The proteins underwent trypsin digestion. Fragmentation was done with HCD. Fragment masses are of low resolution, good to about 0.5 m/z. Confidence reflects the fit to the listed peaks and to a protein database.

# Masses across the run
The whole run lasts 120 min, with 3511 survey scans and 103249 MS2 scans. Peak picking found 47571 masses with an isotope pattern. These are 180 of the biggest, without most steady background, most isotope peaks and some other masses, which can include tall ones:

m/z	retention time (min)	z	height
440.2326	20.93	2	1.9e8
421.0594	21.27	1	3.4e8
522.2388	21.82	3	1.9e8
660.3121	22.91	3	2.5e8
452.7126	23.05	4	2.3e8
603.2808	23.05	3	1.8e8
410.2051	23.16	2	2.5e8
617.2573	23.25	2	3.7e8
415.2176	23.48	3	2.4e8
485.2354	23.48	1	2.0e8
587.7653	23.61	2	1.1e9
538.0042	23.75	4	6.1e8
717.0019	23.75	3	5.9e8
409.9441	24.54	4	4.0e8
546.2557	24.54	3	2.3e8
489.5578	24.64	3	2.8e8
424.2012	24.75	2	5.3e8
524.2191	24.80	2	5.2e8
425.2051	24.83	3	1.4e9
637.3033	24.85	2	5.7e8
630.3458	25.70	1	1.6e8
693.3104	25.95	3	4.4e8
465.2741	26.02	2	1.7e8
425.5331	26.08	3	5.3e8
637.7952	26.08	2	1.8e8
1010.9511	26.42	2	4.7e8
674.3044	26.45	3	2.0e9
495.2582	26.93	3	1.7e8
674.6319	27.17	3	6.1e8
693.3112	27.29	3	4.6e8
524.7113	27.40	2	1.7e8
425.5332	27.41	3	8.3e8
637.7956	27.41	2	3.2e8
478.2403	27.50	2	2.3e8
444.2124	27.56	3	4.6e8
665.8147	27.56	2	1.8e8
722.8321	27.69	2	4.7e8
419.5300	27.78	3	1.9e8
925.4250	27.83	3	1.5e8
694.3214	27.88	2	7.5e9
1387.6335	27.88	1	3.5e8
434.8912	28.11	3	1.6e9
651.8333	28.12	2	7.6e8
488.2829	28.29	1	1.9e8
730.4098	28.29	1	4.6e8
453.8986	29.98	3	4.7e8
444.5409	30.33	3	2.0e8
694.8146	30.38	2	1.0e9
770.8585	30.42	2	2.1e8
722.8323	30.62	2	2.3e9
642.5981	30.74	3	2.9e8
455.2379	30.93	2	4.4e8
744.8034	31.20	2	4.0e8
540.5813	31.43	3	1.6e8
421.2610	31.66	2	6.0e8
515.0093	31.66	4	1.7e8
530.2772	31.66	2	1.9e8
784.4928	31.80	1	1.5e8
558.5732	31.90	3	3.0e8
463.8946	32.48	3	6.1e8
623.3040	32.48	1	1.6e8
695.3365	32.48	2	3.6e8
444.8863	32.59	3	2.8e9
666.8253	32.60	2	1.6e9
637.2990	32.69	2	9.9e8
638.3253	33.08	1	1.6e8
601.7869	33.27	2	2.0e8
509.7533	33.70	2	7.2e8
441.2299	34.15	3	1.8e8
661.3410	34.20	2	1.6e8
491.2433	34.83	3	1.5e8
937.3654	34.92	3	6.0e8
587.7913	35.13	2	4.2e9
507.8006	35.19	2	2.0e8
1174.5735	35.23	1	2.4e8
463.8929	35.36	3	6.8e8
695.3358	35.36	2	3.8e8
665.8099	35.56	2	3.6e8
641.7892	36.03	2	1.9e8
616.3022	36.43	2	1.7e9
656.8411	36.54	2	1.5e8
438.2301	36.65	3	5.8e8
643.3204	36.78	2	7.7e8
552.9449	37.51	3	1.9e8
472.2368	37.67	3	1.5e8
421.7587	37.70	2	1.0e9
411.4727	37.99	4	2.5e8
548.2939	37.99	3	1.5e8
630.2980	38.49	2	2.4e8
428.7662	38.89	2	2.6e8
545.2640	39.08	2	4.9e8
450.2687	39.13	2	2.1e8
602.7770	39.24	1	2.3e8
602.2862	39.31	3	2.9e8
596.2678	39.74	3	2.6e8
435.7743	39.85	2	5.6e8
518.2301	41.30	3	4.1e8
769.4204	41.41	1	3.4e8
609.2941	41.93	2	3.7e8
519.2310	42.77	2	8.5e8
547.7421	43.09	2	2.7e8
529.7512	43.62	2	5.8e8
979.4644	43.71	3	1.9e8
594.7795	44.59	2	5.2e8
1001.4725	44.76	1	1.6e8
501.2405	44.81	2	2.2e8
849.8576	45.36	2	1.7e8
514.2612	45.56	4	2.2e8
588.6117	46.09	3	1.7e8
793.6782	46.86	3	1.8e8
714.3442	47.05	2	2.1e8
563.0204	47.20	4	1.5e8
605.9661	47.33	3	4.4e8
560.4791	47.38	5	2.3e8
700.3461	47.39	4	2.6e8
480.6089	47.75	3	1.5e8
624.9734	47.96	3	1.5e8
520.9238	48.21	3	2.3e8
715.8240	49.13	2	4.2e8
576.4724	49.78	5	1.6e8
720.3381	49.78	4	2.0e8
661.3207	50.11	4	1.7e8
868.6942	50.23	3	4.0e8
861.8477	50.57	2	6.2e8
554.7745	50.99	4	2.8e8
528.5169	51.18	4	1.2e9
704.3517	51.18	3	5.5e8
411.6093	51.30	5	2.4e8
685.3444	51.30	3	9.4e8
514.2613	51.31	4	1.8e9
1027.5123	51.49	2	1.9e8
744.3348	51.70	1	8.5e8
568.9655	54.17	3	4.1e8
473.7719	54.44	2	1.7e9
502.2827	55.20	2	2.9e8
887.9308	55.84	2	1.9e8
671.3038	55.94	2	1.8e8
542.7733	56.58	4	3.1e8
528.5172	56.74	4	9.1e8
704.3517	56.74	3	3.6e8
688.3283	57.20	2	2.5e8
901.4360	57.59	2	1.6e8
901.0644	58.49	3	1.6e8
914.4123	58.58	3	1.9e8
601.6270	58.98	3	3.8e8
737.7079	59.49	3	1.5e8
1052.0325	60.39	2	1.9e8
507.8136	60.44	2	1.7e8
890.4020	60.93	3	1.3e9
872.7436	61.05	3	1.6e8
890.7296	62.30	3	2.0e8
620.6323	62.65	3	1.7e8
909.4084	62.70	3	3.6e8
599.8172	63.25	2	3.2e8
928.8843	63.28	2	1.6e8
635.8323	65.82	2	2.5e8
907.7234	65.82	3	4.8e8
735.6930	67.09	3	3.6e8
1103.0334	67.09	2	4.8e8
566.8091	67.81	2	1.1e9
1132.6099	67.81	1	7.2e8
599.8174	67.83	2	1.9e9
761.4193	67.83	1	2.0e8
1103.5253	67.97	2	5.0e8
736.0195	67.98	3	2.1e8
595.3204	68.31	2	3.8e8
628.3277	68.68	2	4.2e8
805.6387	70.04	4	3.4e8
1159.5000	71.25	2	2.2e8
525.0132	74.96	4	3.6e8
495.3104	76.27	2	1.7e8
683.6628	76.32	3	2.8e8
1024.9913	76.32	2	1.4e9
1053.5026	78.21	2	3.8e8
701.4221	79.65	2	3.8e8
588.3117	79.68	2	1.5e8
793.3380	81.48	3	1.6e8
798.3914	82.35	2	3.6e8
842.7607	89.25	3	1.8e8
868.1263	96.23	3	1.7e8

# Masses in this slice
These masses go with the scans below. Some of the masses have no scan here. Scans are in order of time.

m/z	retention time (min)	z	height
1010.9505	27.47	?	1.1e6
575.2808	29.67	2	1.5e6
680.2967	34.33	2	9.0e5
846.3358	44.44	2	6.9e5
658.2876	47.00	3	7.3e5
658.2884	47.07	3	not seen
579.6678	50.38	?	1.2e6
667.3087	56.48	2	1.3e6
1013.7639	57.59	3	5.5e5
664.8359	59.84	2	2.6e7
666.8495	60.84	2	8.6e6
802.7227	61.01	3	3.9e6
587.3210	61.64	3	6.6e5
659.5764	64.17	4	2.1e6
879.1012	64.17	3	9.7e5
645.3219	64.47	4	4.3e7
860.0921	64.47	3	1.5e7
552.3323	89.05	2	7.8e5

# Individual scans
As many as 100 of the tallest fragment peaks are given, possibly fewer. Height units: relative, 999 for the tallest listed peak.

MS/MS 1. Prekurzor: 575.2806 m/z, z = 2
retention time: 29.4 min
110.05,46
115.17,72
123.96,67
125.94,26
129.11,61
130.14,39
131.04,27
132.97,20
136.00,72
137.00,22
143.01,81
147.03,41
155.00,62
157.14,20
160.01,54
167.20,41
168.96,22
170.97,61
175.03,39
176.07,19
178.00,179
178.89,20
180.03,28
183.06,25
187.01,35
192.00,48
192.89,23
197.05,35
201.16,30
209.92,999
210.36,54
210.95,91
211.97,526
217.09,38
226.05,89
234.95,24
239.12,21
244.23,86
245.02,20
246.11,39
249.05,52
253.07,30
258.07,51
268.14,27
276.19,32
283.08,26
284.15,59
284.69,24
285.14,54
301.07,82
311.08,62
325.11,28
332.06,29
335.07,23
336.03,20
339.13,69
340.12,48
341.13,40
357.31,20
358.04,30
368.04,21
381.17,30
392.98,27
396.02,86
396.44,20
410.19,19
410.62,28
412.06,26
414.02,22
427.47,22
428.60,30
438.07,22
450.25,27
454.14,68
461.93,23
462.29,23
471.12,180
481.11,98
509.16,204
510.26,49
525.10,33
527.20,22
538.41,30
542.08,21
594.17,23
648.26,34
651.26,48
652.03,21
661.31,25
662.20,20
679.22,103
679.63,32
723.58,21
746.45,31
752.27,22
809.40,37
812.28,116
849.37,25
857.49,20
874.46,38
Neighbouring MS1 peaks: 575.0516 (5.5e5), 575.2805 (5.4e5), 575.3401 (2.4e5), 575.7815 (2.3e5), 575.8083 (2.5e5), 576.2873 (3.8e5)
Ion assignments: none
Best hit: no reliable match

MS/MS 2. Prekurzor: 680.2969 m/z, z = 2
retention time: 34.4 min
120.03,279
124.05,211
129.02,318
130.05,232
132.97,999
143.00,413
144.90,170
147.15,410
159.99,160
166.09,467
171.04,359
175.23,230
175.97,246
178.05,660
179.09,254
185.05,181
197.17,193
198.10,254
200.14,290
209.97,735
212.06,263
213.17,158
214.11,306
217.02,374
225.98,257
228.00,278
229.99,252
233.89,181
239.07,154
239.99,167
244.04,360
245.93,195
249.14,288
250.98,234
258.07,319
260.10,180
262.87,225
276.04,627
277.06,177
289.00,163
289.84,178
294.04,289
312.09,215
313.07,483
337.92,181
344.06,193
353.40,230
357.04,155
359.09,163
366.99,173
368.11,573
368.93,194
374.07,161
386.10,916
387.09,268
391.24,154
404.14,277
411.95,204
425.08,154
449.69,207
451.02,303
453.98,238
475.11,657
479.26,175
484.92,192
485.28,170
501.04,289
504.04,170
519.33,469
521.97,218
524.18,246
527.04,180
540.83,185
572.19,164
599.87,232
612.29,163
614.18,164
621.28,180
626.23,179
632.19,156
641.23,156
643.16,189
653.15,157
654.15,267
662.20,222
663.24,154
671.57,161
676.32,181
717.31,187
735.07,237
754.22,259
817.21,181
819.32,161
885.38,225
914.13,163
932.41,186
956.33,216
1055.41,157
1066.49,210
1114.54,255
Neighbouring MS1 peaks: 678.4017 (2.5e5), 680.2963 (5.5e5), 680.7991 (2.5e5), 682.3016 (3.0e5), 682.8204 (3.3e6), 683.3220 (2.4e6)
Ion assignments: 249.14 = y(2) | 386.10 = y(3) | 485.28 = y(4) | 572.19 = y(5) | 643.16 = y(6) | 885.38 = y(8) | 276.04 = b(2) | 404.14 = b(3) | 475.11 = b(4) | 717.31 = b(6) | 258.07 = b(2)-18 | 956.33 = y(9) or b(9)-18
Best hit: DC[+57.0215]QALEASVHTE
Posterior probability: 99%

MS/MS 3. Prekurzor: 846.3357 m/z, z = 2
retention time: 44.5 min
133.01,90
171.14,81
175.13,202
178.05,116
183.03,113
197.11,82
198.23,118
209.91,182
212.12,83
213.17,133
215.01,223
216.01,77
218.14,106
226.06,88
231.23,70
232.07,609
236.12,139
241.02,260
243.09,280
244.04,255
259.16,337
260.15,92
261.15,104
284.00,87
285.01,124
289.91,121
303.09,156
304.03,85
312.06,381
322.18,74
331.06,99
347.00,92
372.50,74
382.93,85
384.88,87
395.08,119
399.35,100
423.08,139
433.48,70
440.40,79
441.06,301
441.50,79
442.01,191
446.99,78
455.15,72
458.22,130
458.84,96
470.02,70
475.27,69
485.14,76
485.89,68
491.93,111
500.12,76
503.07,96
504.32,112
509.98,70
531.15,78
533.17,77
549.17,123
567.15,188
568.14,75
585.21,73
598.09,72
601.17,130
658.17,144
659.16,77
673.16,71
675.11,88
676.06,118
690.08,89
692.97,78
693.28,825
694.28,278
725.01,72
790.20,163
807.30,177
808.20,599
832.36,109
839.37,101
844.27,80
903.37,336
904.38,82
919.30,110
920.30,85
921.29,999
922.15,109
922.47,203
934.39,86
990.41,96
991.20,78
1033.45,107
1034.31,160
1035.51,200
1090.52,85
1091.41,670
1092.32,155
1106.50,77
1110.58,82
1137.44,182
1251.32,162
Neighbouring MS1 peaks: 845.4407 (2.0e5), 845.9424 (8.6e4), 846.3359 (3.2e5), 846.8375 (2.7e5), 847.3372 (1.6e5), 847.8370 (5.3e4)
Ion assignments: 175.13 = y(1) | 675.11 = y(5) | 790.20 = y(6) | 919.30 = y(7) | 1034.31 = y(8) | 1091.41 = y(9) | 500.12 = b(5) | 601.17 = b(6) | 658.17 = b(7) | 659.16 = b(7) iso1 | 1092.32 = y(9) iso1
Best hit: APESDTGDEDQDQER
Posterior probability: 90%

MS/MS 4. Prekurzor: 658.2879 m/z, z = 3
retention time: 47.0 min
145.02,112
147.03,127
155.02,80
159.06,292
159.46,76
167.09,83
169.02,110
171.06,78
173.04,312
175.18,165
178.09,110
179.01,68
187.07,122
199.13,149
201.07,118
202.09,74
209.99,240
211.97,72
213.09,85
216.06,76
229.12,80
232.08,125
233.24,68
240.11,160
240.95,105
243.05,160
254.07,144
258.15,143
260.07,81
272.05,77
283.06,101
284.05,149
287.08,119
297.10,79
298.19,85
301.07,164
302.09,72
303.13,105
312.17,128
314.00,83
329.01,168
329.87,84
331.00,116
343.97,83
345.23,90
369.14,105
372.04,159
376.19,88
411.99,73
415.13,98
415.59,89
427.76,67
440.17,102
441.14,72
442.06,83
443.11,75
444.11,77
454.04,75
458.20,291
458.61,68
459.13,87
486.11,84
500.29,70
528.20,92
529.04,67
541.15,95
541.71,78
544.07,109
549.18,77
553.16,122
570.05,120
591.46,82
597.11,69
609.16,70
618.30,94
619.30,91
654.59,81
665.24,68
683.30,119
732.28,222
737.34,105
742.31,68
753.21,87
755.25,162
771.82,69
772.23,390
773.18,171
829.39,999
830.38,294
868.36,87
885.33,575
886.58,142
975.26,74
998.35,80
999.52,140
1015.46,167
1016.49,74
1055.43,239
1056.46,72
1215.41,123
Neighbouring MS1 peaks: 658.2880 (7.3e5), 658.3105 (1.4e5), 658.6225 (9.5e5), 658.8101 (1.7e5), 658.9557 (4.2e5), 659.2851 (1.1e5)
Ion assignments: 175.18 = y(1) | 232.08 = y(2) | 369.14 = y(3) | 440.17 = y(4) | 772.23 = y(7) | 885.33 = y(8) | 998.35 = y(9) | 1055.43 = y(10) | 528.20 = y(10)^2+ | 1215.41 = y(11) | 737.34 = y(13)^2+ | 187.07 = b(2) | 500.29 = b(5) | 975.26 = b(9) | 755.25 = y(7)-17 | 169.02 = b(2)-18 | 159.06 = a(2) | 272.05 = a(3) | 773.18 = y(7) iso1 | 1056.46 = y(10) iso1
Best hit: EGLEAEEC[+57.0215]GILDGC[+57.0215]AHGR
Posterior probability: 99%

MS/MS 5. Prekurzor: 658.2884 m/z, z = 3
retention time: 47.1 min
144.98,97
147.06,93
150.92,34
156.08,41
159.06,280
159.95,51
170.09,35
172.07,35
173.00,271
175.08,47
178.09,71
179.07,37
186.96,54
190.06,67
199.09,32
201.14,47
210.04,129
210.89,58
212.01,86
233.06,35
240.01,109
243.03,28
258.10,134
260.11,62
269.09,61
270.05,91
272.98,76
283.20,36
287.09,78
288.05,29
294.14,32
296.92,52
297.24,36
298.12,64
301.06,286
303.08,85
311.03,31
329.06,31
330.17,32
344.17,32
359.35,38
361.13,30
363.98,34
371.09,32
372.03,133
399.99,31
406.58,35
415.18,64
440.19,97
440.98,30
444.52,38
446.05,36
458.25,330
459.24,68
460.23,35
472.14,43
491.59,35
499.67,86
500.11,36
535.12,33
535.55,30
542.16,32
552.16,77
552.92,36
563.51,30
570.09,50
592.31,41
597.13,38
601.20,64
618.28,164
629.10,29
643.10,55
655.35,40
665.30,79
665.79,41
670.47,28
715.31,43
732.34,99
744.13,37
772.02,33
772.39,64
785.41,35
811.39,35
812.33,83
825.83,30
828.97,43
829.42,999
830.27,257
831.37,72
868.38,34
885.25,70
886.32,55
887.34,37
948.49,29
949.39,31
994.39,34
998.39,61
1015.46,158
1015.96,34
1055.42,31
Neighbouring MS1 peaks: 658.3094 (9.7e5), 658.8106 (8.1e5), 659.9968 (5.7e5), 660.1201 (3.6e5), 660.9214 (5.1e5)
The same precursor as scan 4 and at about the same time. The peaks in common include that scan's y(1), y(4), y(7), y(9) and y(10).
Ion assignments: 175.08 = y(1) | 440.19 = y(4) | 772.39 = y(7) | 998.39 = y(9) | 499.67 = y(9)^2+ | 1055.42 = y(10) | 159.06 = a(2)
Best hit: EGLEAEEC[+57.0215]GILDGC[+57.0215]AHGR
Posterior probability: 85%

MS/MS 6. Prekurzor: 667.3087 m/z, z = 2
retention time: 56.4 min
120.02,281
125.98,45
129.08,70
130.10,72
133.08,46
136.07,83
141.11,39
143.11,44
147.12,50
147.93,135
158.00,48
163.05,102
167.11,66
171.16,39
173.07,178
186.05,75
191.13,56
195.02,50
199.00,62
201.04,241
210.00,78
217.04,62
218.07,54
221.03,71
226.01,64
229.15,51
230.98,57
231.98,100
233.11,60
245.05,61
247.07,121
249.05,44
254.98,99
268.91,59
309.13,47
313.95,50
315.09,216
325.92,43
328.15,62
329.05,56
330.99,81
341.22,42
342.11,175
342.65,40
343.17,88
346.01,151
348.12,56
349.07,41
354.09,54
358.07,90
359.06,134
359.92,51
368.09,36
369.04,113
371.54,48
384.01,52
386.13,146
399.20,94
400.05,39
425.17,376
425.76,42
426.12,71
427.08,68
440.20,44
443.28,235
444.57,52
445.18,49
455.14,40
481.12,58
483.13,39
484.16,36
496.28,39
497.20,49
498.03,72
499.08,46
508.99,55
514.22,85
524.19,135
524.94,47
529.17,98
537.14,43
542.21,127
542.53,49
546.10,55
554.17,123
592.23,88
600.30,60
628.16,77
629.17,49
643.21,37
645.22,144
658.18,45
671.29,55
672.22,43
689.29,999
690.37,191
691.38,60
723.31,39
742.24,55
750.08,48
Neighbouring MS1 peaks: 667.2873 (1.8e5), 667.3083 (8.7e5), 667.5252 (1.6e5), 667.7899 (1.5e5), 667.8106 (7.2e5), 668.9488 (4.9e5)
Ion assignments: 147.93 = y(1) | 247.07 = y(2) | 348.12 = y(3) | 592.23 = y(5) | 689.29 = y(6) | 201.04 = b(2) | 315.09 = b(3) | 386.13 = b(4) | 546.10 = b(5) | 645.22 = b(6) | 742.24 = b(7) | 671.29 = y(6)-18 | 368.09 = b(4)-18 | 369.04 = b(4)-17 | 529.17 = b(5)-17 | 628.16 = b(6)-17 | 173.07 = a(2) | 358.07 = a(4) | 120.02 = imm(F) | 690.37 = y(6) iso1
Best hit: AENAC[+57.0215]VPPFTVE
Posterior probability: 99%

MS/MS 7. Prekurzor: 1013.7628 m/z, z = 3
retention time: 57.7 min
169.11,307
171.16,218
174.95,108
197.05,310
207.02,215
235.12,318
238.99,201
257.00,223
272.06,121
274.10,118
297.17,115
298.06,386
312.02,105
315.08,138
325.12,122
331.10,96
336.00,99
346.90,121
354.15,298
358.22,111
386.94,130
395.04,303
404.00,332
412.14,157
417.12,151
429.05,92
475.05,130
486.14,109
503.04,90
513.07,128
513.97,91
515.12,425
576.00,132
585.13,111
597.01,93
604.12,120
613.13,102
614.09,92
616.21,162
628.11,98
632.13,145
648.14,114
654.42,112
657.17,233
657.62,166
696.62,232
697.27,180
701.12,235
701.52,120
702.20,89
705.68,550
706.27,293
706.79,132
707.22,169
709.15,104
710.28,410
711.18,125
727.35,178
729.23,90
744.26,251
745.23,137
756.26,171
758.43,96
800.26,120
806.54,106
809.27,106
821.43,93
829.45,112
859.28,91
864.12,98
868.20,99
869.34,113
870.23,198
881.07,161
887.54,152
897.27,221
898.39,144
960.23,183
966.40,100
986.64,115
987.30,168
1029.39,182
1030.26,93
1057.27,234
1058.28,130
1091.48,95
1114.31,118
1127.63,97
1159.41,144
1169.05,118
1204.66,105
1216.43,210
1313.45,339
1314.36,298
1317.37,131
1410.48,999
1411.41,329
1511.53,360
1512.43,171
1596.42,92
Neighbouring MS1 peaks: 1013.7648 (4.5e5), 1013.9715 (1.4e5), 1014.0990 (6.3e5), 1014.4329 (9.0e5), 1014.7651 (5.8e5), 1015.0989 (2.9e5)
Ion assignments: 257.00 = y(2) | 354.15 = y(3) | 613.13 = y(5) | 710.28 = y(6) | 870.23 = y(7) | 1159.41 = y(9) | 1216.43 = y(10) | 1313.45 = y(11) | 657.17 = y(11)^2+ | 1410.48 = y(12) | 705.68 = y(12)^2+ | 1511.53 = y(13) | 744.26 = b(6) | 864.12 = b(15)^2+ | 711.18 = y(6) iso1 | 745.23 = b(6) iso1 | 1314.36 = y(11) iso1 | 1411.41 = y(12) iso1 | 1512.43 = y(13) iso1
Best hit: IQC[+57.0215]QDVLEC[+57.0215]ADPVTPPGEC[+57.0215]C[+57.0215]PVC[+57.0215]PHT
Posterior probability: 99%

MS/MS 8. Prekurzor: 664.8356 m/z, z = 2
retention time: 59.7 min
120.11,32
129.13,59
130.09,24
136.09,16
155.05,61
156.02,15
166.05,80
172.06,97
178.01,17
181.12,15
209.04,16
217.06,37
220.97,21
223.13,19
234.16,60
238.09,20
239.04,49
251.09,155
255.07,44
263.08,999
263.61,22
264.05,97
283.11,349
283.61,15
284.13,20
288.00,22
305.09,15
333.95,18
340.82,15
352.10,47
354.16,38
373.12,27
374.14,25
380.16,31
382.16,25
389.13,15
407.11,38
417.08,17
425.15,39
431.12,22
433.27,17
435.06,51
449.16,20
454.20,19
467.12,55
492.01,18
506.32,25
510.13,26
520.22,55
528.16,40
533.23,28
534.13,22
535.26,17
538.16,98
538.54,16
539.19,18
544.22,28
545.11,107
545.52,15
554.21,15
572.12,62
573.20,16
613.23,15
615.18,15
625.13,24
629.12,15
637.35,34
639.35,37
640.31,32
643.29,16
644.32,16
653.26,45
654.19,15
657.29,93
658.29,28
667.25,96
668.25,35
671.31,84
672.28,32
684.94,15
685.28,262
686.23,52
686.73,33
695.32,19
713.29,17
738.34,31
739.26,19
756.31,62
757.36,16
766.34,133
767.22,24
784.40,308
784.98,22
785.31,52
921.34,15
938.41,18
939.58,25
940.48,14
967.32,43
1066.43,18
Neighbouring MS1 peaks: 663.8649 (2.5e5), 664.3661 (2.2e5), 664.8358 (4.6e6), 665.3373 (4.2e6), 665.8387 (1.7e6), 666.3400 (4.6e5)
Ion assignments: 166.05 = y(1) | 263.08 = y(2) | 545.11 = y(5) | 251.09 = b(2) | 352.10 = b(3) | 467.12 = b(4) | 538.16 = b(5) | 685.28 = b(6) | 784.40 = b(7) | 373.12 = y(3)-18 | 431.12 = y(4)-17 | 528.16 = y(5)-17 | 449.16 = b(4)-18 | 520.22 = b(5)-18 | 667.25 = b(6)-18 | 766.34 = b(7)-18 | 510.13 = a(5) | 657.29 = a(6) | 756.31 = a(7) | 120.11 = imm(F) | 668.25 = b(6)-18 iso1 | 686.23 = b(6) iso1 | 767.22 = b(7)-18 iso1
Best hit: LHTDAFVPGQPF
Posterior probability: 99%

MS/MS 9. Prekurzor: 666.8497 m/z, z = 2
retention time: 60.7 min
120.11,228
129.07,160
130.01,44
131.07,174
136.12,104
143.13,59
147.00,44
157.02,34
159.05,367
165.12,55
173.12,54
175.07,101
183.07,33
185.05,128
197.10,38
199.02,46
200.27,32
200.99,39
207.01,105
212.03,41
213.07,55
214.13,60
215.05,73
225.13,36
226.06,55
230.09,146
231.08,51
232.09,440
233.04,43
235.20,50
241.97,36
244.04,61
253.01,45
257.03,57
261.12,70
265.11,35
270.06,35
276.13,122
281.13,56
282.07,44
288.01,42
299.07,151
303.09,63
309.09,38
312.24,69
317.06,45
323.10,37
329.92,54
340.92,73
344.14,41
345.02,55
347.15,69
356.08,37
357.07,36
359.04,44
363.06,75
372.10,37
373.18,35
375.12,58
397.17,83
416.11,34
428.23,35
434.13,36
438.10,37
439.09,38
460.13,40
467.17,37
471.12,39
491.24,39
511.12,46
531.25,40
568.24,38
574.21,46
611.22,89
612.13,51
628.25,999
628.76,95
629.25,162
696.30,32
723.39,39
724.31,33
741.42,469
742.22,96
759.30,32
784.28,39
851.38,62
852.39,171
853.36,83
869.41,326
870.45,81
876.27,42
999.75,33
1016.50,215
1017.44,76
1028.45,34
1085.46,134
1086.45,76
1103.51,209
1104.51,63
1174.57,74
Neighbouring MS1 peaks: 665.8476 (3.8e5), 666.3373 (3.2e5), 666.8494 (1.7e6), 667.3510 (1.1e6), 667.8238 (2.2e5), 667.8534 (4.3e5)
Ion assignments: 175.07 = y(1) | 232.09 = y(2) | 347.15 = y(3) | 460.13 = y(4) | 531.25 = y(5) | 628.25 = y(6) | 741.42 = y(7) | 869.41 = y(8) | 1016.50 = y(9) | 1103.51 = y(10) | 1174.57 = y(11) | 159.05 = b(2) | 230.09 = b(3) | 317.06 = b(4) | 157.02 = y(1)-18 | 214.13 = y(2)-18 | 215.05 = y(2)-17 | 611.22 = y(6)-17 | 723.39 = y(7)-18 | 852.39 = y(8)-17 | 1085.46 = y(10)-18 | 212.03 = b(3)-18 | 299.07 = b(4)-18 | 574.21 = b(6)-18 | 784.28 = b(8)-18 | 131.07 = a(2) | 120.11 = imm(F) | 853.36 = y(8)-17 iso1 | 870.45 = y(8) iso1 | 1017.44 = y(9) iso1 | 1104.51 = y(10) iso1
Best hit: SAASFQLPALDGR
Posterior probability: 99%

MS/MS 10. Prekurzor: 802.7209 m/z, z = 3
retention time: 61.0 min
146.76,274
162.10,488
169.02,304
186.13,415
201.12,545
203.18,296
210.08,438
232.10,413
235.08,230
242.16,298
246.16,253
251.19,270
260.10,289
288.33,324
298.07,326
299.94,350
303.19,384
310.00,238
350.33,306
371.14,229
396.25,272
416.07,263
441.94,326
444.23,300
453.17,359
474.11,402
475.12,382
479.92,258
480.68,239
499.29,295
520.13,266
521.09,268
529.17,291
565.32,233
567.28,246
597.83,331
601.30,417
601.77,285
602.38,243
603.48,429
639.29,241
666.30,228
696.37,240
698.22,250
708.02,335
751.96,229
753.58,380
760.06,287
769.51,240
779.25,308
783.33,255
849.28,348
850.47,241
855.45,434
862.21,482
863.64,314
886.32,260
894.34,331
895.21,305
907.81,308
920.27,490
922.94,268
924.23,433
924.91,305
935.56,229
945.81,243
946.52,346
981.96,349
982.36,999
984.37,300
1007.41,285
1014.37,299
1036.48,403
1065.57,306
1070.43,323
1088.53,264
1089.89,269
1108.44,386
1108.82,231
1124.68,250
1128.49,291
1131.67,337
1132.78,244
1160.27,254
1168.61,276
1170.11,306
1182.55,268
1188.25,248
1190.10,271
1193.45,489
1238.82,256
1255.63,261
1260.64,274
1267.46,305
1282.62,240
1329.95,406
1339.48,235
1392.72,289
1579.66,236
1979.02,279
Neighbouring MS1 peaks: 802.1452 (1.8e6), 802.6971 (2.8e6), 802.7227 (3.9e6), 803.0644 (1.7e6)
Ion assignments: none
Best hit: unidentified

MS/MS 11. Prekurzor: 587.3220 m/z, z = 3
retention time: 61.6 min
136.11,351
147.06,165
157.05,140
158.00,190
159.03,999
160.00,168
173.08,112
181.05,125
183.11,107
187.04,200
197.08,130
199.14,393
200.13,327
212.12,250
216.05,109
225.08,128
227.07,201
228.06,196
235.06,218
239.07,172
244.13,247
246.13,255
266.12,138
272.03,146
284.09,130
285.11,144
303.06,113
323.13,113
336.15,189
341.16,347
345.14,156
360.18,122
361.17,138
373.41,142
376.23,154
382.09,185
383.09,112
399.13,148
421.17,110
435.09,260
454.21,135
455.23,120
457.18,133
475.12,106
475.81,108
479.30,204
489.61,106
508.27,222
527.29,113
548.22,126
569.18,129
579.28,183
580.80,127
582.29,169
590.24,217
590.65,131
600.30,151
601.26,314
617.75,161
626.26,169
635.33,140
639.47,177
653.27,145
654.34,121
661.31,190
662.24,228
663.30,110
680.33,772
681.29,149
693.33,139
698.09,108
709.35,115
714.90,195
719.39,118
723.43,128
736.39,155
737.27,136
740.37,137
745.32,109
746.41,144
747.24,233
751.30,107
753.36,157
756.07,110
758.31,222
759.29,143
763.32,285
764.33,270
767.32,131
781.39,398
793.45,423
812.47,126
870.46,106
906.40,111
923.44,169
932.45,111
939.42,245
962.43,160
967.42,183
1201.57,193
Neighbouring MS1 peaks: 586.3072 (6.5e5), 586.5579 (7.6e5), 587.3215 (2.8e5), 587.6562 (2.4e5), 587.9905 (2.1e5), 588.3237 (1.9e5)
Ion assignments: 147.06 = y(1) | 246.13 = y(2) | 345.14 = y(3) | 508.27 = y(4) | 579.28 = y(5) | 793.45 = y(7) | 399.13 = b(3) | 781.39 = b(7) | 967.42 = b(8) | 225.08 = b(2)-18 | 763.32 = b(7)-18 | 341.16 = b(6)^2+ or y(6)^2+ | 680.33 = y(6) or b(6) | 136.11 = imm(Y) | 159.03 = imm(W)
Best hit: QNRPPSTWLTAYVVK
Posterior probability: 99%

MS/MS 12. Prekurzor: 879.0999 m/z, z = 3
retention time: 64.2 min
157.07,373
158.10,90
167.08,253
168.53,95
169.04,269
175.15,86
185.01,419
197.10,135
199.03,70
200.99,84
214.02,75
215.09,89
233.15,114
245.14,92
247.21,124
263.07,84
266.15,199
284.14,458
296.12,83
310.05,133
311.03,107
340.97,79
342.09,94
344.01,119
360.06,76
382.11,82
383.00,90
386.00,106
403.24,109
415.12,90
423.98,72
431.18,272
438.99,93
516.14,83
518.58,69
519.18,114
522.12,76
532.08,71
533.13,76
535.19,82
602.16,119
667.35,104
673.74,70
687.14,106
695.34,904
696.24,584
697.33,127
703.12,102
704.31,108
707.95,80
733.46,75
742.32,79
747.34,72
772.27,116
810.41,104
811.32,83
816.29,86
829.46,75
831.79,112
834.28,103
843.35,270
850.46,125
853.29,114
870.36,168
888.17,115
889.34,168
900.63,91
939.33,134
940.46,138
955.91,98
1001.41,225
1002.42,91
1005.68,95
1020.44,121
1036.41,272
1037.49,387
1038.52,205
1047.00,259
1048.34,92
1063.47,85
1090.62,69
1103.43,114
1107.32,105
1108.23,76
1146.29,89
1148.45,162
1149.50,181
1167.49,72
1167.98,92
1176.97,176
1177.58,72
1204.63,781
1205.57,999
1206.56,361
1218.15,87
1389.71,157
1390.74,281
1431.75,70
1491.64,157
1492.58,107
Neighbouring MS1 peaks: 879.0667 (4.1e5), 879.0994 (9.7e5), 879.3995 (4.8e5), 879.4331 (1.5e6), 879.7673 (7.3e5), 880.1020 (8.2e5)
Ion assignments: 175.15 = y(1) | 695.34 = y(5) | 810.41 = y(6) | 939.33 = y(7) | 1036.41 = y(8) | 518.58 = y(8)^2+ | 1204.63 = y(10) | 1389.71 = y(12) | 843.35 = y(14)^2+ | 900.63 = y(15)^2+ | 185.01 = b(2) | 284.14 = b(3) | 431.18 = b(4) | 1431.75 = b(12) | 1090.62 = y(9)-17 | 1037.49 = y(17)-18^2+ | 1167.49 = y(19)-18^2+ | 167.08 = b(2)-18 | 266.15 = b(3)-18 | 403.24 = a(4) | 157.07 = a(2) or y(1)-18
Best hit: SPVFLYEDH[+57.0215]TGKPAPEDYPLFR
Posterior probability: 60%
Alternative assignments: SPVFLYED[+57.0215]HTGKPAPEDYPLFR, 5%
The fragments leave the site open.

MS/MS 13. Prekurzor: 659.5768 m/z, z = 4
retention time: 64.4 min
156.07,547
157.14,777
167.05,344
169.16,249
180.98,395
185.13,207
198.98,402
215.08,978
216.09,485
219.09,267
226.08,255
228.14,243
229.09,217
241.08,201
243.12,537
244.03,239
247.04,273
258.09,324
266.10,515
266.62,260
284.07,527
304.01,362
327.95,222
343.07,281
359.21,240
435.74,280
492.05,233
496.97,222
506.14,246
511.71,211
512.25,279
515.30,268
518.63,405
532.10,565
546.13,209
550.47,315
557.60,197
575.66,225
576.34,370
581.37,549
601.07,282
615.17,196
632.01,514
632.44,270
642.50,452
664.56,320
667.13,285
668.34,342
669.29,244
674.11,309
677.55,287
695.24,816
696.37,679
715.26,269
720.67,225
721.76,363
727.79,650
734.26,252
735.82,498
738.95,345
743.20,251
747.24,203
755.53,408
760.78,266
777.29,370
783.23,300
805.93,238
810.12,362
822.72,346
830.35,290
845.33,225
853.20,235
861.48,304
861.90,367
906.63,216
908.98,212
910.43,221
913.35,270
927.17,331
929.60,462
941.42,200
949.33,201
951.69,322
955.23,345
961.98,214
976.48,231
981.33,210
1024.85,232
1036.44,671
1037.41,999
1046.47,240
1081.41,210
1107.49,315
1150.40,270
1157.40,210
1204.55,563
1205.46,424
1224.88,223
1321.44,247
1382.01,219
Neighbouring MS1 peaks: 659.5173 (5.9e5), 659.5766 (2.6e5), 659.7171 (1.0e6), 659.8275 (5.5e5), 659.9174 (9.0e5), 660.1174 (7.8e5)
Ion assignments: 532.10 = y(4) | 266.62 = y(4)^2+ | 1036.44 = y(8) | 518.63 = y(8)^2+ | 1107.49 = y(9) | 1204.55 = y(10) | 1046.47 = y(17)^2+ | 735.82 = y(18)^3+ | 185.13 = b(2) | 284.07 = b(3) | 913.35 = b(16)^2+ | 1157.40 = b(20)^2+ | 167.05 = b(2)-18 | 266.10 = b(3)-18 | 961.98 = b(17)-18^2+ | 695.24 = y(5) or y(12)^2+ | 1205.46 = y(10) iso1
Best hit: SPVFLYEDH[+57.0215]TGKPAPEDYPLFR
Posterior probability: 45%
Alternative assignments: SPVFLYED[+57.0215]HTGKPAPEDYPLFR, 10%; SPVFLYE[+57.0215]DHTGKPAPEDYPLFR, 10%; SPVFLYEDHTGK[+57.0215]PAPEDYPLFR, 5%
The fragments leave the site open.

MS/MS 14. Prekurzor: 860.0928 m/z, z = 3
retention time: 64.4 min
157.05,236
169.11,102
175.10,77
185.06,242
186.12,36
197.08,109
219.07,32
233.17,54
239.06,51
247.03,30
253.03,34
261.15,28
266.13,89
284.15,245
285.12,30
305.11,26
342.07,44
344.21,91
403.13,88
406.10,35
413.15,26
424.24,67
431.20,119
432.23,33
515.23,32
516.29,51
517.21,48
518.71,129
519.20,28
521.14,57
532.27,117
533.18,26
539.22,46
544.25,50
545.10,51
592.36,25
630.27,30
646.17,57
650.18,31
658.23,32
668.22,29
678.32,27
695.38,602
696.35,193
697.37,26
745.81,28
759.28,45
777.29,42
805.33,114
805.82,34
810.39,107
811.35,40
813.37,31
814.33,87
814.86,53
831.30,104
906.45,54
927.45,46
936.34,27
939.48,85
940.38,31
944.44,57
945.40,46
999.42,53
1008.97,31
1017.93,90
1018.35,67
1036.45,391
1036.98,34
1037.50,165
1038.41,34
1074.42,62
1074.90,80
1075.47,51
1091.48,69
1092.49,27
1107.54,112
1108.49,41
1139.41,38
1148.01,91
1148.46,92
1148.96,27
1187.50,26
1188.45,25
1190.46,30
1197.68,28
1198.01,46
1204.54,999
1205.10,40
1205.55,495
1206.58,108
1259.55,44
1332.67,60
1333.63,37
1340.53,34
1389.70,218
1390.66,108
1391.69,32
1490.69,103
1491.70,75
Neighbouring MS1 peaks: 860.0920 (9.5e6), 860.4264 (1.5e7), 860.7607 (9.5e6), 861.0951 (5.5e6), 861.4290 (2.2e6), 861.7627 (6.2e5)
Ion assignments: 175.10 = y(1) | 532.27 = y(4) | 695.38 = y(5) | 810.39 = y(6) | 939.48 = y(7) | 1036.45 = y(8) | 518.71 = y(8)^2+ | 1107.54 = y(9) | 1204.54 = y(10) | 1332.67 = y(11) | 1389.70 = y(12) | 1490.69 = y(13) | 814.33 = y(14)^2+ | 1017.93 = y(17)^2+ | 1148.46 = y(19)^2+ | 1197.68 = y(20)^2+ | 831.30 = y(21)^3+ | 185.06 = b(2) | 284.15 = b(3) | 431.20 = b(4) | 544.25 = b(5) | 305.11 = y(2)-17 | 678.32 = y(5)-17 | 1187.50 = y(10)-17 | 805.33 = y(14)-18^2+ | 266.13 = b(3)-18 | 413.15 = b(4)-18 | 403.13 = a(4) | 157.05 = a(2) or y(1)-18 | 432.23 = b(4) iso1 | 533.18 = y(4) iso1 | 696.35 = y(5) iso1 | 940.38 = y(7) iso1 | 1108.49 = y(9) iso1 | 1188.45 = y(10)-17 iso1 | 1333.63 = y(11) iso1 | 1390.66 = y(12) iso1 | 1491.70 = y(13) iso1
Best hit: SPVFLYEDHTGKPAPEDYPLFR
Posterior probability: 99%

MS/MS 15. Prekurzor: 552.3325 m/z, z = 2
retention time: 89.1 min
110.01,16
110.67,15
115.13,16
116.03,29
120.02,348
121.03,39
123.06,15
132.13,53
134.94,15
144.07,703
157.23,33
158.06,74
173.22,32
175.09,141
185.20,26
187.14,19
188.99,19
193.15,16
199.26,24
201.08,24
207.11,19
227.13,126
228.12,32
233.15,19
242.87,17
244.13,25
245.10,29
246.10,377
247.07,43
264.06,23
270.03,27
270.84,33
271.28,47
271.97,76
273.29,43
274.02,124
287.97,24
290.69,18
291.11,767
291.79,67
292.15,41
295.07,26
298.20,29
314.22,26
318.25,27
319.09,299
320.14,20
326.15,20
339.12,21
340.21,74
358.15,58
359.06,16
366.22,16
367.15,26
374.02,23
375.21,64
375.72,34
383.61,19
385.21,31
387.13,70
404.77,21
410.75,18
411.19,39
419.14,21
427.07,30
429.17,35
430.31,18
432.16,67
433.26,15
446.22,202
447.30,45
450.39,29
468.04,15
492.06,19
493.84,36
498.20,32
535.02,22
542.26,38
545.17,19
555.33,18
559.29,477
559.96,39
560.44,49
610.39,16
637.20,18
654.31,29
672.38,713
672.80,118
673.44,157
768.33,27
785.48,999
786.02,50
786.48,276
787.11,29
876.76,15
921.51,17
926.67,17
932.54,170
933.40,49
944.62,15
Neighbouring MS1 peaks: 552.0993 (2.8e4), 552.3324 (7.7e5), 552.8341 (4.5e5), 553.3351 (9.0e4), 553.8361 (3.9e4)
Ion assignments: 175.09 = y(1) | 375.21 = y(3) | 432.16 = y(4) | 227.13 = b(2) | 158.06 = y(1)-17 | 358.15 = y(3)-17 | 542.26 = y(5)-18 | 654.31 = b(5)-17 | 199.26 = a(2) | 359.06 = y(3)-17 iso1 | 433.26 = y(4) iso1
Best hit: LLRC[+57.0215]KGSLR selected as M+1
Posterior probability: 90%

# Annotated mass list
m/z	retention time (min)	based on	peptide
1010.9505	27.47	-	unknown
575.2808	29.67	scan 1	unknown
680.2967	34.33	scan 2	DC[+57.0215]QALEASVHTE
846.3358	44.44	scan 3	APESDTGDEDQDQER
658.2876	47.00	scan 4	EGLEAEEC[+57.0215]GILDGC[+57.0215]AHGR
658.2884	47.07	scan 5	EGLEAEEC[+57.0215]GILDGC[+57.0215]AHGR
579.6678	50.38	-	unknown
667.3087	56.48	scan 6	AENAC[+57.0215]VPPFTVE
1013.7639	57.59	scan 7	IQC[+57.0215]QDVLEC[+57.0215]ADPVTPPGEC[+57.0215]C[+57.0215]PVC[+57.0215]PHT
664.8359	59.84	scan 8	LHTDAFVPGQPF
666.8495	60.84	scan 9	SAASFQLPALDGR
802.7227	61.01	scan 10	unknown
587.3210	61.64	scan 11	QNRPPSTWLTAYVVK
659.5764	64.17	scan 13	SPVFLYEDH[+57.0215]TGKPAPEDYPLFR (only a guess)
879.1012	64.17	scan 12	SPVFLYEDH[+57.0215]TGKPAPEDYPLFR (uncertain)
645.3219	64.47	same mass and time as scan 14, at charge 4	SPVFLYEDHTGKPAPEDYPLFR
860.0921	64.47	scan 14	SPVFLYEDHTGKPAPEDYPLFR
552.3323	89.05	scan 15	LLRC[+57.0215]KGSLR selected as M+1